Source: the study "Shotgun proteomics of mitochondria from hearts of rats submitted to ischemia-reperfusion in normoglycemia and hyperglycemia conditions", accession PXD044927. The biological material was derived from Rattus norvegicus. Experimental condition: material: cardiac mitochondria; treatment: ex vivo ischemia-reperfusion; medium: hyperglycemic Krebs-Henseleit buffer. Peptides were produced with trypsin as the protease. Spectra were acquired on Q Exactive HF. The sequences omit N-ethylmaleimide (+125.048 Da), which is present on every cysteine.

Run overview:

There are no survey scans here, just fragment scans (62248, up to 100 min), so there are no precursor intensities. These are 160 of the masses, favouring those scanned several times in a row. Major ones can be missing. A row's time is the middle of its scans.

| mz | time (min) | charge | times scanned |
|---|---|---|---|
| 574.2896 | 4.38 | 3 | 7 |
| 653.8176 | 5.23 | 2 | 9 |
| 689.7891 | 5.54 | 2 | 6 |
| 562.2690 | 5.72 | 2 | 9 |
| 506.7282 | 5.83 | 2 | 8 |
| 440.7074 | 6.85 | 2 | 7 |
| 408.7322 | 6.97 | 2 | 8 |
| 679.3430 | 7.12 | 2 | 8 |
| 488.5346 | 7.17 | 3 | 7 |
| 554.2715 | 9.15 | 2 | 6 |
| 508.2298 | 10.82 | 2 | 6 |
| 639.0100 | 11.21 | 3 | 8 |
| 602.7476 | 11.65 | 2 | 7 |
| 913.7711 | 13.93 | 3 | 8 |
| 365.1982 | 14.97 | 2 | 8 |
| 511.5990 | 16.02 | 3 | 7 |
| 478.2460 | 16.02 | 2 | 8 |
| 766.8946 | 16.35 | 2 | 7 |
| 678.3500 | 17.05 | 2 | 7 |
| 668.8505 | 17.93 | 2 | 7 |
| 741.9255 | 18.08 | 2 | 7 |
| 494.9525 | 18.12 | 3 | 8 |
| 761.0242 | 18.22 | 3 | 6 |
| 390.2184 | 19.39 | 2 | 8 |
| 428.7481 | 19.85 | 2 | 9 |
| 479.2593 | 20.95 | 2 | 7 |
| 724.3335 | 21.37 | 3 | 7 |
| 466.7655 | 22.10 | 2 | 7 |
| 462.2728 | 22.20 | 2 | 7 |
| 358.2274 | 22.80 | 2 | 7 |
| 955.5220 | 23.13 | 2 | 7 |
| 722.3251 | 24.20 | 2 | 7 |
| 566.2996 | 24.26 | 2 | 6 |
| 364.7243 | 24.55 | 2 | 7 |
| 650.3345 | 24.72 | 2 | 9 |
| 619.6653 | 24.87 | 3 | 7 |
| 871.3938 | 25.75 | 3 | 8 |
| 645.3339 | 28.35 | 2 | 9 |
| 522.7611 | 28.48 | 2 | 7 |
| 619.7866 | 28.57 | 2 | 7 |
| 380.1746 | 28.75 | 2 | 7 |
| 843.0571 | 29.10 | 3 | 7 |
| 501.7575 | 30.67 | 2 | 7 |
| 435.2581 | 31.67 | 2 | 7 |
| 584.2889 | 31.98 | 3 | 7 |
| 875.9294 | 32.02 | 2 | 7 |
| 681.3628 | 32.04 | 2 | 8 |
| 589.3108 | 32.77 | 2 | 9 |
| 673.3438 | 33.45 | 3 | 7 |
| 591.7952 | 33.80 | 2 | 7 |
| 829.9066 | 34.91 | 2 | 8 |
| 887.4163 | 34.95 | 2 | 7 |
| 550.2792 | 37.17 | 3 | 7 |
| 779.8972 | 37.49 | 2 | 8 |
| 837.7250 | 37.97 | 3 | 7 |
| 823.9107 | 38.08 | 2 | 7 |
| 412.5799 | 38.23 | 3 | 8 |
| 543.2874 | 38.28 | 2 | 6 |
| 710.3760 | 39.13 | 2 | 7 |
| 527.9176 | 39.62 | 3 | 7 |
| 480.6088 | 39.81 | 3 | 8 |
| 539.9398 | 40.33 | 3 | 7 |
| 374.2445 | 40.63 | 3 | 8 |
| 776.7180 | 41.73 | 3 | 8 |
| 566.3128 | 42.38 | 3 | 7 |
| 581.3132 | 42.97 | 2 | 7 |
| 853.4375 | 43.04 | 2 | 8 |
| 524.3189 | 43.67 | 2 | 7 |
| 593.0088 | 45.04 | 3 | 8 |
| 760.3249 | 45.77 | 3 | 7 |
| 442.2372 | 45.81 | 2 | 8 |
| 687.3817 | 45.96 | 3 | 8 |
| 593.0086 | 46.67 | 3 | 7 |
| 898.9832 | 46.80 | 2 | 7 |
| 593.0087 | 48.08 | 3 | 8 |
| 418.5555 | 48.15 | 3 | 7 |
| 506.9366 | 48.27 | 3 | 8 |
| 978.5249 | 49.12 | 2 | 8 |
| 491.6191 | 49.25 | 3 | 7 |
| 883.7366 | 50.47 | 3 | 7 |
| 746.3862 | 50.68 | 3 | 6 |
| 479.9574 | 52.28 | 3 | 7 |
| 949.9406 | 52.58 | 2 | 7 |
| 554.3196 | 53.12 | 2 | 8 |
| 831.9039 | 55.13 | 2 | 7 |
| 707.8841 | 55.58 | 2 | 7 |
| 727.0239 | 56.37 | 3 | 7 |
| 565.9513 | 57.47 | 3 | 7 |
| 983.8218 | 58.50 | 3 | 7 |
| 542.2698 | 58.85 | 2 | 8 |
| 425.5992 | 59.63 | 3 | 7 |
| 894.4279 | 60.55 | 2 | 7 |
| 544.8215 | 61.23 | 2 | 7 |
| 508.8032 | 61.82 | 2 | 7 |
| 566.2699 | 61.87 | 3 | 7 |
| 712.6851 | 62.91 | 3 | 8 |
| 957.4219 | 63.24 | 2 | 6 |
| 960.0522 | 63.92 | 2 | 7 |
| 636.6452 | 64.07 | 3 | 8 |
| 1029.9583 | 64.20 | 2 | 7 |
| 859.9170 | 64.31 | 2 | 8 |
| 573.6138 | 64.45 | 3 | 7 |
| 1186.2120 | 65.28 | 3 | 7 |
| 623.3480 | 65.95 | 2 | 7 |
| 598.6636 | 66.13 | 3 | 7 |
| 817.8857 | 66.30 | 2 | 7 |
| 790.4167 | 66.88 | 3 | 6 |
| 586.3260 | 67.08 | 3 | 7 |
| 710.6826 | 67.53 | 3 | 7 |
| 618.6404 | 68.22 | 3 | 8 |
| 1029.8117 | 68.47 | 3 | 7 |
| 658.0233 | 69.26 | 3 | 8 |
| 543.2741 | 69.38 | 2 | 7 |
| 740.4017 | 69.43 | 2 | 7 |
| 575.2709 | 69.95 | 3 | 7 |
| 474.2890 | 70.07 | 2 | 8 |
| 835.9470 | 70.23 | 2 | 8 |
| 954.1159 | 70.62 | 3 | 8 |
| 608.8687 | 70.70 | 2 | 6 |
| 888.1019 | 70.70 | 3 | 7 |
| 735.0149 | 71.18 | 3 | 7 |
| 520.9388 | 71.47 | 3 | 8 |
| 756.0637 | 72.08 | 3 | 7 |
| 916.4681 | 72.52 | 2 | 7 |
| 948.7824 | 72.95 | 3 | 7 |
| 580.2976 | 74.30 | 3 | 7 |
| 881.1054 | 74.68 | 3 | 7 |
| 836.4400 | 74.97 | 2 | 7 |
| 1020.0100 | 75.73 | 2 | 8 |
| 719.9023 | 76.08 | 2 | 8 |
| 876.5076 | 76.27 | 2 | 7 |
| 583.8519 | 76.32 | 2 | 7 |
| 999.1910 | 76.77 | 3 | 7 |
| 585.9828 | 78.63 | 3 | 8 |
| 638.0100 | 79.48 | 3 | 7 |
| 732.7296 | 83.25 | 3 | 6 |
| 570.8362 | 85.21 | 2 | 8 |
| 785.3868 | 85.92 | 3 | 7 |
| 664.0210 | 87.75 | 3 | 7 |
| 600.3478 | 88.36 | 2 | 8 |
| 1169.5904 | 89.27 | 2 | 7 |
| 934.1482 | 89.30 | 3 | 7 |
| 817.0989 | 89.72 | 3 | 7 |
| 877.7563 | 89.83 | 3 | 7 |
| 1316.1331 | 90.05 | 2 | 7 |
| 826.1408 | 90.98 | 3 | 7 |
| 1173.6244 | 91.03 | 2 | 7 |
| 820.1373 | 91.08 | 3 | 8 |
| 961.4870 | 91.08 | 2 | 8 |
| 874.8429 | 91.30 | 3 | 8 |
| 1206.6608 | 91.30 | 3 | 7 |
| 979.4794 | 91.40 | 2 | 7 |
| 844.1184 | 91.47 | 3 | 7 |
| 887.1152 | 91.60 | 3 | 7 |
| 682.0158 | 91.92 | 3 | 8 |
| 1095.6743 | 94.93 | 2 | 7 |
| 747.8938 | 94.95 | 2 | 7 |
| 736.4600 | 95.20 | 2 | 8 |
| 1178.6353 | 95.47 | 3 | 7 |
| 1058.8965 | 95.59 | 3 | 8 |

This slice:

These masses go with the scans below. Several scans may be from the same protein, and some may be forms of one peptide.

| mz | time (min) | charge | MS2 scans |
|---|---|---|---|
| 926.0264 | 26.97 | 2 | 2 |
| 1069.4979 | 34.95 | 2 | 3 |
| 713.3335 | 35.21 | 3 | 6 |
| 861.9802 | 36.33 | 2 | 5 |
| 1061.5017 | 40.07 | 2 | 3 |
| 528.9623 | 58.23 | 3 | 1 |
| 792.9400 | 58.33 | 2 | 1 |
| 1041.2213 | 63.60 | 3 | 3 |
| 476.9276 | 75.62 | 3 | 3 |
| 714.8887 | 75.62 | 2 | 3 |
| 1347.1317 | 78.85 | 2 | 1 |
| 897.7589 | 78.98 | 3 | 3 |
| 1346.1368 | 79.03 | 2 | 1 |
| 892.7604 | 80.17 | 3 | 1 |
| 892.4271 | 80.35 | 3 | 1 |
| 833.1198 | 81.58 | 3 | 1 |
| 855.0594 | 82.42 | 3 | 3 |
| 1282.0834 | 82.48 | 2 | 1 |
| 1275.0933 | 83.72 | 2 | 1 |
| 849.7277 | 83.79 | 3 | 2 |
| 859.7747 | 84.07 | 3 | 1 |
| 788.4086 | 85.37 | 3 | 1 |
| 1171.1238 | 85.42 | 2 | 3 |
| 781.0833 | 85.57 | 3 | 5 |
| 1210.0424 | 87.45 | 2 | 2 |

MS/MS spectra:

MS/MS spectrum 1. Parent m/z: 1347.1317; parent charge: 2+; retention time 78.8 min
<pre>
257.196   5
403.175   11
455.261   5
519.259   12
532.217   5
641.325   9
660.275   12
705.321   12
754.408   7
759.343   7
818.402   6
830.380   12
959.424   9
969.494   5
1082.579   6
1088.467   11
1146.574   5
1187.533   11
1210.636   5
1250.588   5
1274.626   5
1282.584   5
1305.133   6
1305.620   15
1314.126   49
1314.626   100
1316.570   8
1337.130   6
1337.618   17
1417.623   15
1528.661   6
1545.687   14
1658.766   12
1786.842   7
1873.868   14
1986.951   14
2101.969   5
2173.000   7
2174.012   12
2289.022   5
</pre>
Possible identities:
1. KKM(ox)DADLSQLQTEVEEAVQECR isolated at M+2 - very strong, 99%
Explained peaks: 257.196: b2 | 403.175: y2 | 455.261: b4-CH4SO | 519.259: b4 | 532.217: y3 | 641.325: b6-CH4SO | 660.275: y4 | 705.321: b6 | 754.408: b7-CH4SO | 759.343: y5 | 818.402: b7 | 830.380: y6 | 959.424: y7 | 969.494: b9-CH4SO | 1082.579: b10-CH4SO | 1088.467: y8 | 1146.574: b10 | 1187.533: y9 | 1210.636: b11-CH4SO | 1274.626: b11 | 1314.126: p-CH4SO²⁺ | 1314.626: p-CH4SO²⁺ M+1 | 1316.570: y10 | 1337.130: p-H2O²⁺ | 1337.618: p-NH3²⁺ | 1417.623: y11 | 1528.661: y12-NH3 | 1545.687: y12 | 1658.766: y13 | 1873.868: y15 | 1986.951: y16 | 2101.969: y17 | 2173.000: y18 | 2174.012: y18 M+1

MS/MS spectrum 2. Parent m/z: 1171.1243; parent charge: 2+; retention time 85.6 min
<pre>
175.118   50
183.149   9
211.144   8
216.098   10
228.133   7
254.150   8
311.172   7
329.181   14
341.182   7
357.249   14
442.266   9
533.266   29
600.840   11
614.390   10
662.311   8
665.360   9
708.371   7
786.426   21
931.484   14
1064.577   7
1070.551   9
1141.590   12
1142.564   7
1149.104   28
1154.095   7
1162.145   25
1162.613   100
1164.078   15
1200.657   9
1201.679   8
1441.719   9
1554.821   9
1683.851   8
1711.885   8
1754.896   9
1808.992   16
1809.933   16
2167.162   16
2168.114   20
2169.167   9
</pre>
Possible identities:
1. NTLLQAELEELRAVVEQTER - very strong, 99%
Explained peaks: 175.118: y1 | 216.098: b2 | 311.172: b3-H2O | 329.181: b3 | 442.266: b4 | 533.266: y4 | 600.840: y10²⁺ | 662.311: y5 | 665.360: y11²⁺ | 786.426: y13²⁺ | 931.484: y8 | 1070.551: y9-NH3 | 1141.590: b10 | 1162.613: p-NH3²⁺ | 1200.657: y10 | 1441.719: y12-NH3 | 1554.821: y13-NH3 | 1683.851: y14-NH3 | 1754.896: y15-NH3 | 1808.992: b16 | 2167.162: b19

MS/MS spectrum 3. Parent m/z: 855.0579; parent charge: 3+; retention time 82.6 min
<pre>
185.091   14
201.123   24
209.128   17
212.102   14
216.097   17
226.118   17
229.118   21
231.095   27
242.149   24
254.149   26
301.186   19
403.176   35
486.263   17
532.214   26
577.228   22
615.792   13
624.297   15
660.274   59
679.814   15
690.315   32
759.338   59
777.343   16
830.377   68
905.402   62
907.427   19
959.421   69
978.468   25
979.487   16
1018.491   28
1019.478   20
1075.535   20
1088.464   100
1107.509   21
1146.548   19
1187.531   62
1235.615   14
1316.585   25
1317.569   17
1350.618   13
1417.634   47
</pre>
Possible identities:
1. KM(ox)DADLSQLQTEVEEAVQECR - very strong, 99%
Explained peaks: 201.123: internal-LS | 216.097: internal-SQ | 229.118: internal-DL | 231.095: internal-TE | 242.149: internal-QL | 403.176: y2 | 532.214: y3 | 577.228: b5 | 615.792: b11-NH3²⁺ | 624.297: b11²⁺ | 660.274: y4 | 679.814: b12-H2O²⁺ | 690.315: b6 | 759.338: y5 | 777.343: b7 | 830.377: y6 | 905.402: b8 | 959.421: y7 | 1018.491: b9 | 1088.464: y8 | 1146.548: b10 | 1187.531: y9 | 1316.585: y10 | 1417.634: y11

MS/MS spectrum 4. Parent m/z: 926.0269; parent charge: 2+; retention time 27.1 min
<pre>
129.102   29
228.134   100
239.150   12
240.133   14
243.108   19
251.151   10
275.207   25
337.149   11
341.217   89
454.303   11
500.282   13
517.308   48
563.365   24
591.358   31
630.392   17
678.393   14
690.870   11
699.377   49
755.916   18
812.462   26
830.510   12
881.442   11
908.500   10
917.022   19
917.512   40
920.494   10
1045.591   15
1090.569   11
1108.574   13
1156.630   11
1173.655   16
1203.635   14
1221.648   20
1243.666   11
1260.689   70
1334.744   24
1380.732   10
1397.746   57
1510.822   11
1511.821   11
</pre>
Possible identities:
1. VQLLHSQNTSLINQKK - very strong, 99%
Explained peaks: 129.102: y1-H2O | 228.134: b2 | 243.108: internal-QN | 251.151: internal-LH | 275.207: y2 | 341.217: b3 | 454.303: b4 | 500.282: y4-NH3 | 517.308: y4 | 563.365: a5 | 591.358: b5 | 630.392: y5 | 678.393: b6 | 690.870: y12-NH3²⁺ | 699.377: y12²⁺ | 755.916: y13²⁺ | 812.462: y14²⁺ | 830.510: y7 | 917.022: p-H2O²⁺ | 917.512: p-NH3²⁺ | 920.494: b8 | 1045.591: y9 | 1090.569: b10-H2O | 1108.574: b10 | 1156.630: y10-NH3 | 1173.655: y10 | 1203.635: b11-H2O | 1221.648: b11 | 1243.666: y11-NH3 | 1260.689: y11 | 1334.744: b12 | 1380.732: y12-NH3 | 1397.746: y12 | 1510.822: y13 | 1511.821: y13 M+1

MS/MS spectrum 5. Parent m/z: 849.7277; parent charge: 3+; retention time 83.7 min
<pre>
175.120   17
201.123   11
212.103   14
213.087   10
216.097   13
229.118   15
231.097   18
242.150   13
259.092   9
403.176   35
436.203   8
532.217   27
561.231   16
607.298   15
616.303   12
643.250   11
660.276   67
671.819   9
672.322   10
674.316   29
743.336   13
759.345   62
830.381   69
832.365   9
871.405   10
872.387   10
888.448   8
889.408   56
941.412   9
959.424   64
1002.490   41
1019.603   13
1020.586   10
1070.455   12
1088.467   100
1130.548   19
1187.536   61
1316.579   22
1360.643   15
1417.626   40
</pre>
Against scan 3, the neutral mass is about 15.99 Da lighter. Recurring here: that scan's y4, y5, y6, y7, y8, y9, y10 and y11. Moved by the same mass: that scan's b5 to 561.231, b6 to 674.316, b8 to 889.408, b9 to 1002.490, b10 to 1130.548.
Possible identities:
1. KMDADLSQLQTEVEEAVQECR - very strong, 99%
Explained peaks: 175.120: y1 | 201.123: internal-LS | 213.087: internal-TE-H2O | 216.097: internal-SQ | 229.118: internal-DL | 231.097: internal-TE | 242.150: internal-QL | 259.092: internal-EE | 403.176: y2 | 436.203: b8-H2O²⁺ | 532.217: y3 | 561.231: b5 | 607.298: b11-H2O²⁺ | 616.303: b11²⁺ | 643.250: y4-NH3 | 660.276: y4 | 671.819: b12-H2O²⁺ | 672.322: b12-H2O²⁺ M+1 | 674.316: b6 | 743.336: b7-H2O | 759.345: y5 | 830.381: y6 | 871.405: b8-H2O | 872.387: b8-NH3 | 889.408: b8 | 941.412: y7-H2O | 959.424: y7 | 1002.490: b9 | 1070.455: y8-H2O | 1088.467: y8 | 1130.548: b10 | 1187.536: y9 | 1316.579: y10 | 1360.643: b12 | 1417.626: y11

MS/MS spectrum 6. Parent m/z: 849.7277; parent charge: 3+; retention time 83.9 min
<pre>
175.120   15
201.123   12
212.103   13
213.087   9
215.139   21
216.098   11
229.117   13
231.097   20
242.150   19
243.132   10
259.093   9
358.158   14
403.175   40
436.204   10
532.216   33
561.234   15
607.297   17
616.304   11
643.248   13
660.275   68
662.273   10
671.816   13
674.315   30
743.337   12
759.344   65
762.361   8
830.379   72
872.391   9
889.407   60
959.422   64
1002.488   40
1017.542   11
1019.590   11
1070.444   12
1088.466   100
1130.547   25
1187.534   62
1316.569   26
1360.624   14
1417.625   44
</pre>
Same precursor as scan 5 and at about the same time. The peaks in common include scan 5's y4, y5, y6, y7, y8, y9, y10 and y11.
Possible identities:
1. KMDADLSQLQTEVEEAVQECR - very strong, 99%
Explained peaks: 175.120: y1 | 201.123: internal-LS | 213.087: internal-TE-H2O | 216.098: internal-SQ | 229.117: internal-DL | 231.097: internal-TE | 242.150: internal-QL | 259.093: internal-EE | 358.158: internal-EVE | 403.175: y2 | 436.204: b8-H2O²⁺ | 532.216: y3 | 561.234: b5 | 607.297: b11-H2O²⁺ | 616.304: b11²⁺ | 643.248: y4-NH3 | 660.275: y4 | 671.816: b12-H2O²⁺ | 674.315: b6 | 743.337: b7-H2O | 759.344: y5 | 830.379: y6 | 889.407: b8 | 959.422: y7 | 1002.488: b9 | 1070.444: y8-H2O | 1088.466: y8 | 1130.547: b10 | 1187.534: y9 | 1316.569: y10 | 1417.625: y11

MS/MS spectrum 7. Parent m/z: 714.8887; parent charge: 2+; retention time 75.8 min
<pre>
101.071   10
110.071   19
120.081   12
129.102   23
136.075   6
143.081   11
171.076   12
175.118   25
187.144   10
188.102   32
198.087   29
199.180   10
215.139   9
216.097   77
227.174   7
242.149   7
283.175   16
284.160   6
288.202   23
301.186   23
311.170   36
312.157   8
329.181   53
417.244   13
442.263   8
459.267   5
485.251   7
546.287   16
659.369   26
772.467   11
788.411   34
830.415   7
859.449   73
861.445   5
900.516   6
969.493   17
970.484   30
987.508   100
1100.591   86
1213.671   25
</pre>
Relative to scan 2, the neutral mass is about 912.47 Da lighter. The peaks in common include that scan's b2, b3, b4 and y1.
Possible identities:
1. NTLLQAELEELR - very strong, 99%
Explained peaks: 101.071: Imm-Q | 175.118: y1 | 187.144: internal-TL-CO | 188.102: a2 | 198.087: b2-H2O | 199.180: internal-LL-CO | 215.139: internal-TL | 216.097: b2 | 227.174: internal-LL | 242.149: internal-LQ | 288.202: y2 | 301.186: a3 | 311.170: b3-H2O | 312.157: b3-NH3 | 329.181: b3 | 417.244: y3 | 442.263: b4 | 485.251: y8-H2O²⁺ | 546.287: y4 | 659.369: y5 | 788.411: y6 | 859.449: y7 | 969.493: y8-H2O | 970.484: y8-NH3 | 987.508: y8 | 1100.591: y9 | 1213.671: y10

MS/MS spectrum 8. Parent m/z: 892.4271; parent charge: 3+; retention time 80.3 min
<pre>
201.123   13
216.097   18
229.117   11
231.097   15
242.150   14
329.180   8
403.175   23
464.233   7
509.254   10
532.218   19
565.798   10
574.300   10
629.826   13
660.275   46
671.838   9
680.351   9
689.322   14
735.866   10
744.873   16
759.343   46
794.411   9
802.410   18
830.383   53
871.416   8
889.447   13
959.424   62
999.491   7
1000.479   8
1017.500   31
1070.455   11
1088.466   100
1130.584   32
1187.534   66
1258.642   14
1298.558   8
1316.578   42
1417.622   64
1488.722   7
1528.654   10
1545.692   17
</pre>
Compared with scan 5, the neutral mass is about 128.10 Da heavier. Recurring here: scan 5's y4, y5, y6, y7, y8, y9, y10 and y11. Shifted by that mass: scan 5's b5 to 689.322 (b6 here), b6 to 802.410 (b7 here), b8 to 1017.500 (b9 here), b9 to 1130.584 (b10 here), b10 to 1258.642 (b11 here).
Possible identities:
1. KKMDADLSQLQTEVEEAVQECR - very strong, 99%
Explained peaks: 201.123: internal-LS | 216.097: internal-SQ | 229.117: internal-DL | 231.097: internal-TE | 242.150: internal-QL | 329.180: internal-LSQ | 403.175: y2 | 509.254: b9²⁺ | 532.218: y3 | 565.798: b10²⁺ | 574.300: b5 | 629.826: b11²⁺ | 660.275: y4 | 671.838: b12-NH3²⁺ | 680.351: b12²⁺ | 689.322: b6 | 735.866: b13-H2O²⁺ | 744.873: b13²⁺ | 759.343: y5 | 794.411: b14²⁺ | 802.410: b7 | 830.383: y6 | 889.447: b8 | 959.424: y7 | 999.491: b9-H2O | 1000.479: b9-NH3 | 1017.500: b9 | 1070.455: y8-H2O | 1088.466: y8 | 1130.584: b10 | 1187.534: y9 | 1258.642: b11 | 1298.558: y10-H2O | 1316.578: y10 | 1417.622: y11 | 1488.722: b13 | 1528.654: y12-NH3 | 1545.692: y12

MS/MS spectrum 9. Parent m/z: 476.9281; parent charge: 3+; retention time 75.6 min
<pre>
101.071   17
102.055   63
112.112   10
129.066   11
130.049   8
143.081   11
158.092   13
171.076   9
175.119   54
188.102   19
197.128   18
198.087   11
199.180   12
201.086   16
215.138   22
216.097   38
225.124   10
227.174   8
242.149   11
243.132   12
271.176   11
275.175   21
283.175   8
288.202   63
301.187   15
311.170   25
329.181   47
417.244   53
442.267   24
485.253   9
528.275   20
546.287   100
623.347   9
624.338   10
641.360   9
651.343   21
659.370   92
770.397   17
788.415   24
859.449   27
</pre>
Same neutral mass as scan 7, in a different charge state and at about the same time. The peaks in common include scan 7's b4, y1, y2, y3, y4, y5, y6 and y7.
Possible identities:
1. NTLLQAELEELR - very strong, 99%
Explained peaks: 101.071: Imm-Q | 102.055: Imm-E | 158.092: y1-NH3 | 175.119: y1 | 188.102: a2 | 197.128: internal-TL-H2O | 198.087: b2-H2O | 199.180: internal-LL-CO | 201.086: internal-AE | 215.138: internal-TL | 216.097: b2 | 225.124: internal-EL-H2O | 227.174: internal-LL | 242.149: internal-LQ | 243.132: internal-EL | 271.176: y2-NH3 | 288.202: y2 | 301.187: a3 | 311.170: b3-H2O | 329.181: b3 | 417.244: y3 | 442.267: b4 | 485.253: y8-H2O²⁺ | 528.275: y4-H2O | 546.287: y4 | 623.347: b6-H2O | 624.338: b6-NH3 | 641.360: b6 | 659.370: y5 | 770.397: b7 | 788.415: y6 | 859.449: y7

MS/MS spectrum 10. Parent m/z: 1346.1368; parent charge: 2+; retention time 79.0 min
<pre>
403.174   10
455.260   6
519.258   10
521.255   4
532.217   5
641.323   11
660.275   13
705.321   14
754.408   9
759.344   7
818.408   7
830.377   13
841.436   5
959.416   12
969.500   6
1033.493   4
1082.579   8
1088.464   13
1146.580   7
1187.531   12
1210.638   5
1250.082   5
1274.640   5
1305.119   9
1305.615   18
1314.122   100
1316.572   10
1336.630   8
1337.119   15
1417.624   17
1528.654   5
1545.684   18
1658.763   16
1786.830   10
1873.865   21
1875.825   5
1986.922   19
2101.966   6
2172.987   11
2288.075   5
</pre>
Against scan 8, this peptide measures about 16.00 Da heavier. Recurring here: that scan's y5, y6, y7, y8, y9, y10, y11 and y12. Shifted by that mass: that scan's b6 to 705.321, b7 to 818.408, b9 to 1033.493, b10 to 1146.580, b11 to 1274.640.
Possible identities:
1. KKM(ox)DADLSQLQTEVEEAVQECR - very strong, 99%
Explained peaks: 403.174: y2 | 455.260: b4-CH4SO | 519.258: b4 | 532.217: y3 | 641.323: b6-CH4SO | 660.275: y4 | 705.321: b6 | 754.408: b7-CH4SO | 759.344: y5 | 818.408: b7 | 830.377: y6 | 841.436: b8-CH4SO | 959.416: y7 | 969.500: b9-CH4SO | 1033.493: b9 | 1082.579: b10-CH4SO | 1088.464: y8 | 1146.580: b10 | 1187.531: y9 | 1210.638: b11-CH4SO | 1250.082: b21-H2O²⁺ | 1274.640: b11 | 1314.122: p-CH4SO²⁺ | 1316.572: y10 | 1337.119: p-H2O²⁺ | 1417.624: y11 | 1528.654: y12-NH3 | 1545.684: y12 | 1658.763: y13 | 1786.830: y14 | 1873.865: y15 | 1986.922: y16 | 2101.966: y17 | 2172.987: y18

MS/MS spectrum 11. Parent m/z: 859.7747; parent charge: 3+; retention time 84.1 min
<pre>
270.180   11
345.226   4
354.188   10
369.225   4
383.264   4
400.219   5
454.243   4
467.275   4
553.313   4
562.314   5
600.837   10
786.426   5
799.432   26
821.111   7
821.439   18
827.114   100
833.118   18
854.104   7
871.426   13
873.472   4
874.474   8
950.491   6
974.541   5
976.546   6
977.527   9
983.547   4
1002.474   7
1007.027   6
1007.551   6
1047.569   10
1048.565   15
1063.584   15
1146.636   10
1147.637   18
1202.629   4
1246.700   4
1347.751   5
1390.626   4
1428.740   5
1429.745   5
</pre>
Possible identities:
1. RNT(ph)LLQAELEELRAVVEQTER - moderate, 70%
Explained peaks: 270.180: internal-AVV | 354.188: b3-H3PO4 | 467.275: b4-H3PO4 | 600.837: y10²⁺ | 786.426: y13²⁺ | 827.114: p-H3PO4³⁺ | 854.104: p-NH3³⁺ | 950.491: y16²⁺ | 1007.027: y17²⁺ | 1063.584: y18²⁺

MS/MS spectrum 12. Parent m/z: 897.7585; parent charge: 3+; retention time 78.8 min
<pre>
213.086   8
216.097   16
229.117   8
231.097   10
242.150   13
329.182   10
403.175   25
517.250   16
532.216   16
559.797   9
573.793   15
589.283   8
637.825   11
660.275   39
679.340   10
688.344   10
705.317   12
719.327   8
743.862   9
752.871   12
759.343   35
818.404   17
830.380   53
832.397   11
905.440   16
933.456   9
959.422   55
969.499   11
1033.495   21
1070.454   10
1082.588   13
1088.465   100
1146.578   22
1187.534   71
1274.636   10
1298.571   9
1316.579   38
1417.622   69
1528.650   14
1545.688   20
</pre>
The same neutral mass as scan 10, in a different charge state and at about the same time. Recurring here: scan 10's y5, y6, y7, y8, y9, y10, y11 and y12.
Possible identities:
1. KKM(ox)DADLSQLQTEVEEAVQECR - very strong, 99%
Explained peaks: 213.086: internal-TE-H2O | 216.097: internal-SQ | 229.117: internal-DL | 231.097: internal-TE | 242.150: internal-QL | 329.182: internal-LSQ | 403.175: y2 | 517.250: b9²⁺ | 532.216: y3 | 573.793: b10²⁺ | 637.825: b11²⁺ | 660.275: y4 | 679.340: b12-H2O²⁺ | 688.344: b12²⁺ | 705.317: b6 | 743.862: b13-H2O²⁺ | 752.871: b13²⁺ | 759.343: y5 | 818.404: b7 | 830.380: y6 | 905.440: b8 | 959.422: y7 | 969.499: b9-CH4SO | 1033.495: b9 | 1070.454: y8-H2O | 1082.588: b10-CH4SO | 1088.465: y8 | 1146.578: b10 | 1187.534: y9 | 1274.636: b11 | 1298.571: y10-H2O | 1316.579: y10 | 1417.622: y11 | 1528.650: y12-NH3 | 1545.688: y12

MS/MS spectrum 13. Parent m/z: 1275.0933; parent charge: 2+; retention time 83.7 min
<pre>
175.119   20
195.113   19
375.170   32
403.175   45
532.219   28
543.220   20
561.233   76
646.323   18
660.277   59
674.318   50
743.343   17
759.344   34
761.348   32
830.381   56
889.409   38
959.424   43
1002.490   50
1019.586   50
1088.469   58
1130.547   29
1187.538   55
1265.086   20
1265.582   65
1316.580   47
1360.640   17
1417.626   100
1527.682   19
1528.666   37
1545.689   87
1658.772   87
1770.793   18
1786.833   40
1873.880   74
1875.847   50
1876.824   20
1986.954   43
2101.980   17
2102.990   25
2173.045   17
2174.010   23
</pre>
Possible identities:
1. KMDADLSQLQTEVEEAVQECR isolated at M+2 - very strong, 99%
Explained peaks: 175.119: y1 | 375.170: b3 | 403.175: y2 | 532.219: y3 | 543.220: b5-H2O | 561.233: b5 | 646.323: a6 | 660.277: y4 | 674.318: b6 | 743.343: b7-H2O | 759.344: y5 | 761.348: b7 | 830.381: y6 | 889.409: b8 | 959.424: y7 | 1002.490: b9 | 1088.469: y8 | 1130.547: b10 | 1187.538: y9 | 1265.086: p-H2O²⁺ | 1265.582: p-NH3²⁺ | 1316.580: y10 | 1360.640: b12 | 1417.626: y11 | 1527.682: y12-H2O | 1528.666: y12-NH3 | 1545.689: y12 | 1658.772: y13 | 1786.833: y14 | 1873.880: y15 | 1986.954: y16 | 2101.980: y17 | 2102.990: y17 M+1

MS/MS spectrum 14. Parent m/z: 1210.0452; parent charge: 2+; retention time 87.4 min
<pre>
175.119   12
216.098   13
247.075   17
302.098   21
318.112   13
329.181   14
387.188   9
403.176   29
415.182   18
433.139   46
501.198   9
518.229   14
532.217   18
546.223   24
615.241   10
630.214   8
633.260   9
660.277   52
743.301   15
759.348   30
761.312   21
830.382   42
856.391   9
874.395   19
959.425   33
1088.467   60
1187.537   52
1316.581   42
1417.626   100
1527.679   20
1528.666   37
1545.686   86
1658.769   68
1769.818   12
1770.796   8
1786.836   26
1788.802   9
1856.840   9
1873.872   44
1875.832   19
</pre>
Compared with scan 5, the neutral mass is about 128.09 Da lighter. The peaks in common include that scan's y4, y5, y6, y7, y8, y9, y10 and y11. Moved by the same mass: scan 5's b5 to 433.139 (b4 here), b6 to 546.223 (b5 here), b8 to 761.312 (b7 here), b9 to 874.395 (b8 here).
Possible identities:
1. MDADLSQLQTEVEEAVQECR - very strong, 99%
Explained peaks: 175.119: y1 | 216.098: internal-SQ | 247.075: b2 | 302.098: internal-DAD | 318.112: b3 | 329.181: internal-LSQ | 387.188: internal-ADLS | 403.176: y2 | 415.182: internal-DADL | 433.139: b4 | 518.229: a5 | 532.217: y3 | 546.223: b5 | 615.241: b6-H2O | 633.260: b6 | 660.277: y4 | 743.301: b7-H2O | 759.348: y5 | 761.312: b7 | 830.382: y6 | 856.391: b8-H2O | 874.395: b8 | 959.425: y7 | 1088.467: y8 | 1187.537: y9 | 1316.581: y10 | 1417.626: y11 | 1527.679: y12-H2O | 1528.666: y12-NH3 | 1545.686: y12 | 1658.769: y13 | 1786.836: y14 | 1856.840: y15-NH3 | 1873.872: y15

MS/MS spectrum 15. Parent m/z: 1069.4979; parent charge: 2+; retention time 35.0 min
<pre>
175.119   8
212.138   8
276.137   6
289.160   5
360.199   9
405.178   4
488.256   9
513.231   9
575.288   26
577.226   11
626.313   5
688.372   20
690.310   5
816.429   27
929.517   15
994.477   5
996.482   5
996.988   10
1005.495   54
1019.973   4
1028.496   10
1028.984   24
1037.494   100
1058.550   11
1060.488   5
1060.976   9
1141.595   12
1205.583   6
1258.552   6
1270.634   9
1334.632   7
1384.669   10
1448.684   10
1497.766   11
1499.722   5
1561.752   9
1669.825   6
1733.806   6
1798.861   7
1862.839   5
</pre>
Possible identities:
1. KM(ox)EGDLNEM(ox)EIQLSQANR - very strong, 99%
Explained peaks: 175.119: y1 | 212.138: b2-CH4SO | 276.137: b2 | 289.160: y2 | 360.199: y3 | 405.178: b3 | 488.256: y4 | 513.231: b5-CH4SO | 575.288: y5 | 577.226: b5 | 626.313: b6-CH4SO | 688.372: y6 | 690.310: b6 | 816.429: y7 | 929.517: y8 | 1037.494: p-CH4SO²⁺ | 1058.550: y9 | 1060.488: p-H2O²⁺ | 1060.976: p-NH3²⁺ | 1141.595: y10-CH4SO | 1205.583: y10 | 1258.552: b11-CH4SO | 1270.634: y11-CH4SO | 1334.632: y11 | 1384.669: y12-CH4SO | 1448.684: y12 | 1497.766: y13-CH4SO | 1561.752: y13 | 1733.806: y15 | 1798.861: y16-CH4SO | 1862.839: y16

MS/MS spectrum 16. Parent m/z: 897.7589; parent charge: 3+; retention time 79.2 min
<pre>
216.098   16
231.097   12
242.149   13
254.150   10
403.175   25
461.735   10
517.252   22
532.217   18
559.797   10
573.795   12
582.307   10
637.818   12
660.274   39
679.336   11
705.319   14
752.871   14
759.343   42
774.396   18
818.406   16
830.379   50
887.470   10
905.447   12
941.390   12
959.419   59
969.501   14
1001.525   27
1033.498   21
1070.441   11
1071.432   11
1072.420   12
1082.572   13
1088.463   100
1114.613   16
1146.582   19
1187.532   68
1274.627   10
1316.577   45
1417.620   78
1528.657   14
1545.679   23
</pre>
Same precursor as scan 12 and at about the same time. The peaks in common include that scan's y5, y6, y7, y8, y9, y10, y11 and y12.
Possible identities:
1. KKM(ox)DADLSQLQTEVEEAVQECR - very strong, 99%
Explained peaks: 216.098: internal-SQ | 231.097: internal-TE | 242.149: internal-QL | 403.175: y2 | 517.252: b9²⁺ | 532.217: y3 | 573.795: b10²⁺ | 637.818: b11²⁺ | 660.274: y4 | 679.336: b12-H2O²⁺ | 705.319: b6 | 752.871: b13²⁺ | 759.343: y5 | 818.406: b7 | 830.379: y6 | 905.447: b8 | 959.419: y7 | 969.501: b9-CH4SO | 1033.498: b9 | 1071.432: y8-NH3 | 1088.463: y8 | 1146.582: b10 | 1187.532: y9 | 1274.627: b11 | 1316.577: y10 | 1417.620: y11 | 1528.657: y12-NH3 | 1545.679: y12

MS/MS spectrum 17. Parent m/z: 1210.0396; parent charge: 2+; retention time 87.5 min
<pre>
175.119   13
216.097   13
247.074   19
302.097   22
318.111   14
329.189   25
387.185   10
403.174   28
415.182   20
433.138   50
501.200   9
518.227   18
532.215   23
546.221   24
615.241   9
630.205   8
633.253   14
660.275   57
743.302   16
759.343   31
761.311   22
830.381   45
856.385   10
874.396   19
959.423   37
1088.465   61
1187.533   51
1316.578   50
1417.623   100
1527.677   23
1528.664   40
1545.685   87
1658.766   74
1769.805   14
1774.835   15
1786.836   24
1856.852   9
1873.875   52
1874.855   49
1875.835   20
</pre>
The same precursor as scan 14 and at about the same time. Recurring here: that scan's y7, y8, y9, y10, y11, y12, y13 and y14.
Possible identities:
1. MDADLSQLQTEVEEAVQECR - very strong, 99%
Explained peaks: 175.119: y1 | 216.097: internal-SQ | 247.074: b2 | 302.097: internal-DAD | 318.111: b3 | 387.185: internal-ADLS | 403.174: y2 | 415.182: internal-DADL | 433.138: b4 | 518.227: a5 | 532.215: y3 | 546.221: b5 | 615.241: b6-H2O | 633.253: b6 | 660.275: y4 | 743.302: b7-H2O | 759.343: y5 | 761.311: b7 | 830.381: y6 | 856.385: b8-H2O | 874.396: b8 | 959.423: y7 | 1088.465: y8 | 1187.533: y9 | 1316.578: y10 | 1417.623: y11 | 1527.677: y12-H2O | 1528.664: y12-NH3 | 1545.685: y12 | 1658.766: y13 | 1769.805: y14-NH3 | 1786.836: y14

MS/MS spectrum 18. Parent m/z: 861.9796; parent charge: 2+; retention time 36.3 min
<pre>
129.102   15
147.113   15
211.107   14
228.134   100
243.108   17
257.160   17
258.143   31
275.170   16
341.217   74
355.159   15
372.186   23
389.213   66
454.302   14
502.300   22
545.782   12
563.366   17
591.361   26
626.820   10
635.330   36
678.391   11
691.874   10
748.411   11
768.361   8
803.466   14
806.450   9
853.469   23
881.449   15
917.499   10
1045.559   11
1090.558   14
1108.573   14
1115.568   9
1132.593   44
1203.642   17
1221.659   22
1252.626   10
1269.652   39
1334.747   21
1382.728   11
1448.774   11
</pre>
Against scan 4, this peptide measures about 128.09 Da lighter. Shared peaks include that scan's b2, b3, b4, b5, b6, b10, b11 and b12. Shifted by that mass: scan 4's y2 to 147.113 (y1 here), y4 to 389.213 (y3 here), y5 to 502.300 (y4 here), y9 to 917.499 (y8 here), y10 to 1045.559 (y9 here).
Possible identities:
1. VQLLHSQNTSLINQK - very strong, 99%
Explained peaks: 129.102: y1-H2O | 147.113: y1 | 211.107: b2-NH3 | 228.134: b2 | 243.108: internal-QN | 257.160: y2-H2O | 258.143: y2-NH3 | 275.170: y2 | 341.217: b3 | 372.186: y3-NH3 | 389.213: y3 | 454.302: b4 | 502.300: y4 | 545.782: b10-H2O²⁺ | 563.366: a5 | 591.361: b5 | 626.820: y11-NH3²⁺ | 635.330: y11²⁺ | 678.391: b6 | 691.874: y12²⁺ | 748.411: y13²⁺ | 803.466: y7 | 806.450: b7 | 853.469: p-NH3²⁺ | 917.499: y8 | 1045.559: y9 | 1090.558: b10-H2O | 1108.573: b10 | 1115.568: y10-NH3 | 1132.593: y10 | 1203.642: b11-H2O | 1221.659: b11 | 1252.626: y11-NH3 | 1269.652: y11 | 1334.747: b12 | 1382.728: y12 | 1448.774: b13

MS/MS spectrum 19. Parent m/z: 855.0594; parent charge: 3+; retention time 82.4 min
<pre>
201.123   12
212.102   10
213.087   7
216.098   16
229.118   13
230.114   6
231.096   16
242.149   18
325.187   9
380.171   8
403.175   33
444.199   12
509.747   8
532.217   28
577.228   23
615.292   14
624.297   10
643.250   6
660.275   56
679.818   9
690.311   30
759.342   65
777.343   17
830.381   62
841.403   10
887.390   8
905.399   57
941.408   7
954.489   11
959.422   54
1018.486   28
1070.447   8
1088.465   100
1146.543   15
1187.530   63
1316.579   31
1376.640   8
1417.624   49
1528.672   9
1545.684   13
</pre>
Same precursor as scan 3 and at about the same time. The peaks in common include that scan's y4, y5, y6, y7, y8, y9, y10 and y11.
Possible identities:
1. KM(ox)DADLSQLQTEVEEAVQECR - very strong, 99%
Explained peaks: 201.123: internal-LS | 212.102: internal-QT-H2O | 213.087: internal-TE-H2O | 216.098: internal-SQ | 229.118: internal-DL | 230.114: internal-QT | 231.096: internal-TE | 242.149: internal-QL | 380.171: y5²⁺ | 403.175: y2 | 509.747: b9²⁺ | 532.217: y3 | 577.228: b5 | 615.292: b11-H2O²⁺ | 624.297: b11²⁺ | 643.250: y4-NH3 | 660.275: y4 | 679.818: b12-H2O²⁺ | 690.311: b6 | 759.342: y5 | 777.343: b7 | 830.381: y6 | 841.403: b8-CH4SO | 887.390: b8-H2O | 905.399: b8 | 941.408: y7-H2O | 954.489: b9-CH4SO | 959.422: y7 | 1018.486: b9 | 1070.447: y8-H2O | 1088.465: y8 | 1146.543: b10 | 1187.530: y9 | 1316.579: y10 | 1376.640: b12 | 1417.624: y11 | 1545.684: y12

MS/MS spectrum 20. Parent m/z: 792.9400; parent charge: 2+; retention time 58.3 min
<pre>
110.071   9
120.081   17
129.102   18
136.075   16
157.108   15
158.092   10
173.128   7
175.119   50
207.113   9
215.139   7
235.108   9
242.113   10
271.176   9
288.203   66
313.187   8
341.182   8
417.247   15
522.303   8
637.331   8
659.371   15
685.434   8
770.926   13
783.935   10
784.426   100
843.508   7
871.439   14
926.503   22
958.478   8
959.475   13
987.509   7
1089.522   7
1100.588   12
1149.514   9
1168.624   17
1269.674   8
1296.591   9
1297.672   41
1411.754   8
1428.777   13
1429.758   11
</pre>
Compared with scan 7, the neutral mass is about 156.10 Da heavier. Shared peaks include scan 7's y1, y2, y3, y5, y8 and y9.
Possible identities:
1. RNTLLQAELEELR - very strong, 99%
Explained peaks: 157.108: y1-H2O | 158.092: y1-NH3 | 175.119: y1 | 215.139: internal-TL | 271.176: y2-NH3 | 288.203: y2 | 313.187: internal-LQA | 417.247: y3 | 659.371: y5 | 783.935: p-H2O²⁺ | 784.426: p-NH3²⁺ | 926.503: b8 | 987.509: y8 | 1100.588: y9 | 1168.624: b10 | 1269.674: a11 | 1297.672: b11 | 1428.777: y12

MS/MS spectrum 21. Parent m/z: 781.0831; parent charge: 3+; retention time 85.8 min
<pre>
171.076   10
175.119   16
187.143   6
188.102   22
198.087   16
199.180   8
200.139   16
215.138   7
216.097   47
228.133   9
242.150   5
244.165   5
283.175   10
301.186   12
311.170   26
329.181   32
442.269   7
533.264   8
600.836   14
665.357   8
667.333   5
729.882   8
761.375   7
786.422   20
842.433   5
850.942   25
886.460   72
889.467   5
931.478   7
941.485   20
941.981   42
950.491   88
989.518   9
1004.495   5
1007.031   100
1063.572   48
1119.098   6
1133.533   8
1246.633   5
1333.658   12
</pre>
Same neutral mass as scan 2, at another charge and at about the same time. The peaks in common include that scan's b3, b4, y1, y4, y8, y10²⁺, y11²⁺ and y13²⁺.
Possible identities:
1. NTLLQAELEELRAVVEQTER - very strong, 99%
Explained peaks: 175.119: y1 | 187.143: internal-TL-CO | 188.102: a2 | 198.087: b2-H2O | 215.138: internal-TL | 216.097: b2 | 242.150: internal-LQ | 301.186: a3 | 311.170: b3-H2O | 329.181: b3 | 442.269: b4 | 533.264: y4 | 600.836: y10²⁺ | 665.357: y11²⁺ | 729.882: y12²⁺ | 761.375: y6 | 786.422: y13²⁺ | 842.433: y7-H2O | 850.942: y14²⁺ | 886.460: y15²⁺ | 931.478: y8 | 941.485: y16-H2O²⁺ | 941.981: y16-NH3²⁺ | 950.491: y16²⁺ | 1007.031: y17²⁺ | 1063.572: y18²⁺

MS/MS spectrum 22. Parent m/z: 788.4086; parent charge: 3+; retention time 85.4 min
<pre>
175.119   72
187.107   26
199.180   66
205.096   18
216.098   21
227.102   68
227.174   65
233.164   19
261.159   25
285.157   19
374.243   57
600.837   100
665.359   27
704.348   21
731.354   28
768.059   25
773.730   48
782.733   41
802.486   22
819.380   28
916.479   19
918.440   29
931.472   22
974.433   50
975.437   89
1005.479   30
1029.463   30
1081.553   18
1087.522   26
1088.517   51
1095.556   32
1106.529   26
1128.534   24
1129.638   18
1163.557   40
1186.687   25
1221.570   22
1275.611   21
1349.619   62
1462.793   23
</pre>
Possible identities:
1. NTLLQAELEELRAVVEQTER with a sodium ion in place of a proton (+21.982 Da) (unlocalised) - very weak, 35%
Explained peaks: 175.119: y1 | 216.098: b2 | 600.837: y10²⁺ | 665.359: y11²⁺ | 782.733: p-NH3³⁺ | 1163.557: b10

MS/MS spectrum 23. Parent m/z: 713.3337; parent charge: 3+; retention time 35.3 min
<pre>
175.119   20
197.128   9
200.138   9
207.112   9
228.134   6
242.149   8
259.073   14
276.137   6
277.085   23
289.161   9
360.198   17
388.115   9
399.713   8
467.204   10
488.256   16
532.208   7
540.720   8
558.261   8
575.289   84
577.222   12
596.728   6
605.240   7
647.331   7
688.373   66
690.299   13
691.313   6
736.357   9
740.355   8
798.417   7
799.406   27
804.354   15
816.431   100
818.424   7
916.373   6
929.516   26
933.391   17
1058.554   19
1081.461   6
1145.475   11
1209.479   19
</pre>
Same neutral mass as scan 15, at another charge and at about the same time. The peaks in common include scan 15's y2, y3, y4, y5, y6, y7, y8 and y9.
Possible identities:
1. KM(ox)EGDLNEM(ox)EIQLSQANR - very strong, 99%
Explained peaks: 175.119: y1 | 200.138: internal-LN-CO | 228.134: internal-LN | 242.149: internal-IQ | 259.073: internal-M(ox)E-H2O | 276.137: b2 | 277.085: internal-M(ox)E | 289.161: y2 | 360.198: y3 | 399.713: y7-H2O²⁺ | 467.204: b8²⁺ | 488.256: y4 | 532.208: b9-NH3²⁺ | 540.720: b9²⁺ | 558.261: y5-NH3 | 575.289: y5 | 577.222: b5 | 596.728: b10-NH3²⁺ | 605.240: b10²⁺ | 688.373: y6 | 740.355: b7-CH4SO | 798.417: y7-H2O | 799.406: y7-NH3 | 804.354: b7 | 816.431: y7 | 916.373: b8-NH3 | 929.516: y8 | 933.391: b8 | 1058.554: y9 | 1145.475: b10-CH4SO | 1209.479: b10

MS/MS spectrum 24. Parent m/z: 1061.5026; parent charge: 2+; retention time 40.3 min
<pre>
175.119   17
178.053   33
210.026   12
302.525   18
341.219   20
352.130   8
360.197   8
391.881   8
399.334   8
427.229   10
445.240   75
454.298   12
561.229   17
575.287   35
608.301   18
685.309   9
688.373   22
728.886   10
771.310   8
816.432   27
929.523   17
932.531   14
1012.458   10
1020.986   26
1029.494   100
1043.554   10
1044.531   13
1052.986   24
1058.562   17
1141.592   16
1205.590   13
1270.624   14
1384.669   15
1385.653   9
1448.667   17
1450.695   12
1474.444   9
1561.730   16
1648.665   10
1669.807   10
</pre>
Against scan 23, the neutral mass is about 15.99 Da lighter. Recurring here: that scan's y1, y3, y5, y6, y7, y8 and y9. Moved by the same mass: scan 23's b5 to 561.229.
Possible identities:
1. KMEGDLNEM(ox)EIQLSQANR - very strong, 99%
Explained peaks: 175.119: y1 | 360.197: y3 | 561.229: b5 | 575.287: y5 | 688.373: y6 | 816.432: y7 | 929.523: y8 | 1029.494: p-CH4SO²⁺ | 1052.986: p-NH3²⁺ | 1058.562: y9 | 1141.592: y10-CH4SO | 1205.590: y10 | 1384.669: y12-CH4SO | 1448.667: y12 | 1669.807: y15-CH4SO

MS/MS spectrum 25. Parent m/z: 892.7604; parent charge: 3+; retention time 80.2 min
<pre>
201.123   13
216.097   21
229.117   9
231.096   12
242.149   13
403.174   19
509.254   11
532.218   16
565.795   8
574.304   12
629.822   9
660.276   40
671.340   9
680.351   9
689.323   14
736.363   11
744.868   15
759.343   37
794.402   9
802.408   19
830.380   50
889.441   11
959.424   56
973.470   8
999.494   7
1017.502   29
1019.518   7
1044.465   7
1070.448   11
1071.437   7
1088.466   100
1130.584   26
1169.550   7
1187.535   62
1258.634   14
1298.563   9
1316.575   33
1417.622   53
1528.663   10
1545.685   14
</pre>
Possible identities:
1. KKMDADLSQLQTEVEEAVQECR isolated at M+1 - very strong, 99%
Explained peaks: 201.123: internal-LS | 216.097: internal-SQ | 229.117: internal-DL | 231.096: internal-TE | 242.149: internal-QL | 403.174: y2 | 509.254: b9²⁺ | 532.218: y3 | 565.795: b10²⁺ | 574.304: b5 | 629.822: b11²⁺ | 660.276: y4 | 671.340: b12-H2O²⁺ | 680.351: b12²⁺ | 689.323: b6 | 736.363: b13-NH3²⁺ | 744.868: b13²⁺ | 759.343: y5 | 794.402: b14²⁺ | 802.408: b7 | 830.380: y6 | 889.441: b8 | 959.424: y7 | 999.494: b9-H2O | 1017.502: b9 | 1070.448: y8-H2O | 1071.437: y8-NH3 | 1088.466: y8 | 1130.584: b10 | 1187.535: y9 | 1258.634: b11 | 1298.563: y10-H2O | 1316.575: y10 | 1417.622: y11 | 1528.663: y12-NH3 | 1545.685: y12

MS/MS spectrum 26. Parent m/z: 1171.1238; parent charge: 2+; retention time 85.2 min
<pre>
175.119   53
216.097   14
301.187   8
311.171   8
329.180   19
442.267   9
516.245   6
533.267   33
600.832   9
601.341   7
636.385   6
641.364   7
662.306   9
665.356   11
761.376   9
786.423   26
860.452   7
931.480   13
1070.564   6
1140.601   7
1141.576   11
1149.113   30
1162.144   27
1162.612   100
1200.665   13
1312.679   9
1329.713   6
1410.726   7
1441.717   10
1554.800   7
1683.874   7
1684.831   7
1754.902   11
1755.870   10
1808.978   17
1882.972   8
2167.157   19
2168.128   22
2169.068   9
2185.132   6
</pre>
Same precursor as scan 2 and at about the same time. The peaks in common include that scan's y1, y4, y5, y8, y10, y10²⁺, y11²⁺ and y13²⁺.
Possible identities:
1. NTLLQAELEELRAVVEQTER - very strong, 99%
Explained peaks: 175.119: y1 | 216.097: b2 | 301.187: a3 | 311.171: b3-H2O | 329.180: b3 | 442.267: b4 | 516.245: y4-NH3 | 533.267: y4 | 600.832: y10²⁺ | 641.364: b6 | 662.306: y5 | 665.356: y11²⁺ | 761.376: y6 | 786.423: y13²⁺ | 860.452: y7 | 931.480: y8 | 1070.564: y9-NH3 | 1141.576: b10 | 1162.612: p-NH3²⁺ | 1200.665: y10 | 1312.679: y11-NH3 | 1329.713: y11 | 1441.717: y12-NH3 | 1554.800: y13-NH3 | 1683.874: y14-NH3 | 1754.902: y15-NH3 | 1808.978: b16 | 1882.972: y16-NH3 | 2167.157: b19

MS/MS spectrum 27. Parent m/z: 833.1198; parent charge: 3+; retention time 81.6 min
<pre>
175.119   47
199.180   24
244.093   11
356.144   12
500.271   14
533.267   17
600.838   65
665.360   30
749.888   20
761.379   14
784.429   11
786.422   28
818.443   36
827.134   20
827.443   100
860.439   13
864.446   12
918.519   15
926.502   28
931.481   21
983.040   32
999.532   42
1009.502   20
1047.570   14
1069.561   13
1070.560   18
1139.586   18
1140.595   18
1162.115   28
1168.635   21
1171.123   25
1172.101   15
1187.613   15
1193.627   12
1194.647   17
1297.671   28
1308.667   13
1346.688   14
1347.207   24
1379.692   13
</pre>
Against scan 2, this peptide measures about 156.10 Da heavier. Shared peaks include scan 2's y1, y4, y8, y10²⁺, y11²⁺ and y13²⁺. Moved by the same mass: that scan's b10 to 1297.671 (b11 here).
Possible identities:
1. RNTLLQAELEELRAVVEQTER - very strong, 99%
Explained peaks: 175.119: y1 | 533.267: y4 | 600.838: y10²⁺ | 665.360: y11²⁺ | 761.379: y6 | 786.422: y13²⁺ | 827.443: p-NH3³⁺ | 860.439: y7 | 918.519: b16²⁺ | 926.502: b8 | 931.481: y8 | 983.040: b17²⁺ | 1070.560: y9-NH3 | 1162.115: b20²⁺ | 1168.635: b10 | 1171.123: y20²⁺ | 1297.671: b11

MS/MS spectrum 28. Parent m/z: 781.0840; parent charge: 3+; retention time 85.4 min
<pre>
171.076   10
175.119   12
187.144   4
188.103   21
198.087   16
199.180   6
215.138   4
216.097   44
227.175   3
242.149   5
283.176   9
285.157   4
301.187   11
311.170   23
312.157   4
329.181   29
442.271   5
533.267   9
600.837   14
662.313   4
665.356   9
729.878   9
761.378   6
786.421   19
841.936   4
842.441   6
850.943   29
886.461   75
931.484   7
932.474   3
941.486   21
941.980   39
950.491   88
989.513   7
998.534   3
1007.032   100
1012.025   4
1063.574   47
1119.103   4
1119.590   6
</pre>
Same precursor as scan 21 and at about the same time. The peaks in common include scan 21's y11²⁺, y12²⁺, y13²⁺, y14²⁺, y15²⁺, y16²⁺, y17²⁺ and y18²⁺.
Possible identities:
1. NTLLQAELEELRAVVEQTER - very strong, 99%
Explained peaks: 175.119: y1 | 187.144: internal-TL-CO | 188.103: a2 | 198.087: b2-H2O | 199.180: internal-LL-CO | 215.138: internal-TL | 216.097: b2 | 227.175: internal-LL | 242.149: internal-LQ | 301.187: a3 | 311.170: b3-H2O | 312.157: b3-NH3 | 329.181: b3 | 533.267: y4 | 600.837: y10²⁺ | 662.313: y5 | 665.356: y11²⁺ | 729.878: y12²⁺ | 761.378: y6 | 786.421: y13²⁺ | 841.936: y14-H2O²⁺ | 842.441: y7-H2O | 850.943: y14²⁺ | 886.461: y15²⁺ | 931.484: y8 | 941.486: y16-H2O²⁺ | 941.980: y16-NH3²⁺ | 950.491: y16²⁺ | 1007.032: y17²⁺ | 1063.574: y18²⁺

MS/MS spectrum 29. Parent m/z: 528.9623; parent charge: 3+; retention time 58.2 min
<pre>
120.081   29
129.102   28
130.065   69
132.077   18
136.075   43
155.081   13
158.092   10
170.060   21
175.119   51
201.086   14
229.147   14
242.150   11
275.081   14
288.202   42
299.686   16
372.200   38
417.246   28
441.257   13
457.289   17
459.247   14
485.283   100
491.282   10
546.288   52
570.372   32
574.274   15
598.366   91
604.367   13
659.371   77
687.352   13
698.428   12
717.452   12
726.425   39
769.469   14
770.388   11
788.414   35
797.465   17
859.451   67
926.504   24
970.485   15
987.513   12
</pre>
The same neutral mass as scan 20, in a different charge state and at about the same time. Recurring here: scan 20's b8, y1, y2, y3, y5 and y8.
Possible identities:
1. RNTLLQAELEELR - very strong, 99%
Explained peaks: 158.092: y1-NH3 | 175.119: y1 | 201.086: internal-AE | 242.150: internal-LQ | 288.202: y2 | 299.686: b5²⁺ | 372.200: b3 | 417.246: y3 | 457.289: a4 | 485.283: b4 | 546.288: y4 | 570.372: a5 | 598.366: b5 | 659.371: y5 | 698.428: a6 | 726.425: b6 | 769.469: a7 | 788.414: y6 | 797.465: b7 | 859.451: y7 | 926.504: b8 | 970.485: y8-NH3 | 987.513: y8

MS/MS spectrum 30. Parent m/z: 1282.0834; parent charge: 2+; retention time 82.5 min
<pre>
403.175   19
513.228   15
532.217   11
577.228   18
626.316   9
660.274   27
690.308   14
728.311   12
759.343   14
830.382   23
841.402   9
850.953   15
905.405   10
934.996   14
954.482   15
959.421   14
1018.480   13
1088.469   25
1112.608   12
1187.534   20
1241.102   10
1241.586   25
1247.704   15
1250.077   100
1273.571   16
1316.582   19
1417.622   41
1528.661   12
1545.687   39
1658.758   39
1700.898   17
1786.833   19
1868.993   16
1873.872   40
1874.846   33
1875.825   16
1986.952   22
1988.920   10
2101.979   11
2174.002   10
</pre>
The same neutral mass as scan 3, at another charge and at about the same time. Recurring here: scan 3's y4, y5, y6, y7, y8, y9, y10 and y11.
Possible identities:
1. KM(ox)DADLSQLQTEVEEAVQECR - very strong, 99%
Explained peaks: 403.175: y2 | 513.228: b5-CH4SO | 532.217: y3 | 577.228: b5 | 626.316: b6-CH4SO | 660.274: y4 | 690.308: b6 | 759.343: y5 | 830.382: y6 | 841.402: b8-CH4SO | 905.405: b8 | 954.482: b9-CH4SO | 959.421: y7 | 1018.480: b9 | 1088.469: y8 | 1187.534: y9 | 1250.077: p-CH4SO²⁺ | 1273.571: p-NH3²⁺ | 1316.582: y10 | 1417.622: y11 | 1528.661: y12-NH3 | 1545.687: y12 | 1658.758: y13 | 1786.833: y14 | 1873.872: y15 | 1986.952: y16 | 2101.979: y17

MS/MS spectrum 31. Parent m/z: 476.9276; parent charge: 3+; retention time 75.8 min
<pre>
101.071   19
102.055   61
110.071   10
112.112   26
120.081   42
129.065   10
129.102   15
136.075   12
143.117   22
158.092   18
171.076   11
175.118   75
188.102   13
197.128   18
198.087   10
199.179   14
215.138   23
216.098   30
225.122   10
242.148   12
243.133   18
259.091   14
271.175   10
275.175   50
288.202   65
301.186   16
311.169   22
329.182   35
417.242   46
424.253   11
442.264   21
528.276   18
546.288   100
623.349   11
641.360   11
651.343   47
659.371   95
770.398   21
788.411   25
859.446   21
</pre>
Same precursor as scan 9 and at about the same time. Shared peaks include scan 9's b7, y1, y2, y3, y4, y5, y6 and y7.
Possible identities:
1. NTLLQAELEELR - very strong, 99%
Explained peaks: 101.071: Imm-Q | 102.055: Imm-E | 158.092: y1-NH3 | 175.118: y1 | 188.102: a2 | 197.128: internal-TL-H2O | 198.087: b2-H2O | 215.138: internal-TL | 216.098: b2 | 225.122: internal-EL-H2O | 242.148: internal-LQ | 243.133: internal-EL | 259.091: internal-EE | 271.175: y2-NH3 | 288.202: y2 | 301.186: a3 | 311.169: b3-H2O | 329.182: b3 | 417.242: y3 | 424.253: b4-H2O | 442.264: b4 | 528.276: y4-H2O | 546.288: y4 | 623.349: b6-H2O | 641.360: b6 | 659.371: y5 | 770.398: b7 | 788.411: y6 | 859.446: y7

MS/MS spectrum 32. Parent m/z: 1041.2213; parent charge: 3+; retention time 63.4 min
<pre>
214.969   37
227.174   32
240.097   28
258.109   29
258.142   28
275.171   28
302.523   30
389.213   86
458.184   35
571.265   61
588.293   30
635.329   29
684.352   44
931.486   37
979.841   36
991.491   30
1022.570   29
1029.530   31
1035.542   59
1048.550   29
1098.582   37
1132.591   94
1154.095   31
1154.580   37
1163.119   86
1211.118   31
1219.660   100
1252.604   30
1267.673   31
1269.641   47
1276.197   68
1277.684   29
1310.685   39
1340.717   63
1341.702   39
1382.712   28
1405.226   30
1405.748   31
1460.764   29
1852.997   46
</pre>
Against scan 18, the neutral mass is about 1398.70 Da heavier. The peaks in common include scan 18's y2, y3, y10, y11, y11²⁺ and y12. Shifted by that mass: that scan's b4 to 1852.997 (b16 here).
Possible identities:
1. LAEQELIETSERVQLLHSQNTSLINQK - strong, 90%
Explained peaks: 227.174: internal-LI | 240.097: internal-EQ-H2O | 258.109: internal-EQ | 258.142: y2-NH3 | 275.171: y2 | 389.213: y3 | 458.184: internal-AEQE | 571.265: b5 | 635.329: y11²⁺ | 684.352: b6 | 979.841: y25³⁺ | 1035.542: p-NH3³⁺ | 1098.582: y19²⁺ | 1132.591: y10 | 1154.095: y20-H2O²⁺ | 1154.580: y20-NH3²⁺ | 1163.119: y20²⁺ | 1211.118: y21-NH3²⁺ | 1219.660: y21²⁺ | 1252.604: y11-NH3 | 1267.673: y22-NH3²⁺ | 1269.641: y11 | 1276.197: y22²⁺ | 1310.685: b23²⁺ | 1340.717: y23²⁺ | 1382.712: y12 | 1460.764: y25-NH3²⁺ | 1852.997: b16

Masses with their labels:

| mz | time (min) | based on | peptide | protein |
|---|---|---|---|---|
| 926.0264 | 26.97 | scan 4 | VQLLHSQNTSLINQKK | Myh6 (or a close relative) |
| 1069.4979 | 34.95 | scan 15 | KM(ox)EGDLNEM(ox)EIQLSQANR | Myh6 |
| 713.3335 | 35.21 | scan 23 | KM(ox)EGDLNEM(ox)EIQLSQANR | Myh6 |
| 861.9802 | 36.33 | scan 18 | VQLLHSQNTSLINQK | Myh6 (or a close relative) |
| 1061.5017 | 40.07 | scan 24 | KMEGDLNEM(ox)EIQLSQANR | Myh6 |
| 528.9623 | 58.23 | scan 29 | RNTLLQAELEELR | Myh6 |
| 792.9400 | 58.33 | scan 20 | RNTLLQAELEELR | Myh6 |
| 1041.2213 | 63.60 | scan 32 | LAEQELIETSERVQLLHSQNTSLINQK | Myh6 (or a close relative) |
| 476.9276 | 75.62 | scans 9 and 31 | NTLLQAELEELR | Myh6 |
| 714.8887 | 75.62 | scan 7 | NTLLQAELEELR | Myh6 |
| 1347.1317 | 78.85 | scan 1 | KKM(ox)DADLSQLQTEVEEAVQECR isolated at M+2 | Myh6 (or a close relative) |
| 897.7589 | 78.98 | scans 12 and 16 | KKM(ox)DADLSQLQTEVEEAVQECR | Myh6 (or a close relative) |
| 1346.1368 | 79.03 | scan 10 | KKM(ox)DADLSQLQTEVEEAVQECR | Myh6 (or a close relative) |
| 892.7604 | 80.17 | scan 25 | KKMDADLSQLQTEVEEAVQECR isolated at M+1 | Myh6 (or a close relative) |
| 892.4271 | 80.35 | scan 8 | KKMDADLSQLQTEVEEAVQECR | Myh6 (or a close relative) |
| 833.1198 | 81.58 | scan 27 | RNTLLQAELEELRAVVEQTER | Myh6 |
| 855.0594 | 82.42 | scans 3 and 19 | KM(ox)DADLSQLQTEVEEAVQECR | Myh6 (or a close relative) |
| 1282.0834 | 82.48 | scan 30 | KM(ox)DADLSQLQTEVEEAVQECR | Myh6 (or a close relative) |
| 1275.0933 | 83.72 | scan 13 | KMDADLSQLQTEVEEAVQECR isolated at M+2 | Myh6 (or a close relative) |
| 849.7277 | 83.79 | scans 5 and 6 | KMDADLSQLQTEVEEAVQECR | Myh6 (or a close relative) |
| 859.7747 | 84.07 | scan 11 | RNT(ph)LLQAELEELRAVVEQTER (uncertain) | Myh6, if the peptide is right |
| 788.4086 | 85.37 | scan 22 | NTLLQAELEELRAVVEQTER + a sodium ion in place of a proton (+21.982 Da) (site open) (only a guess) | Myh6, if the peptide is right |
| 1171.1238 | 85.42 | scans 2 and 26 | NTLLQAELEELRAVVEQTER | Myh6 |
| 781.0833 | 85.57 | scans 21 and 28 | NTLLQAELEELRAVVEQTER | Myh6 |
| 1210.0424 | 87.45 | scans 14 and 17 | MDADLSQLQTEVEEAVQECR | Myh6 (or a close relative) |

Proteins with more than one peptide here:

- Scans 1, 2, 3, 4, 5, 6, 7, 8, 9, 10, 12, 13, 14, 15, 16, 17, 18, 19, 20, 21, 23, 24, 25, 26, 27, 28, 29, 30, 31 and 32: 11 peptides of Myosin-6 (Myh6, P02563). These scans cover residues 1618-1635, 1678-1698 and 1702-1750 of its 1938 residues. 6 of the peptides could also come from a close relative. Scans 11 and 22 may belong here too.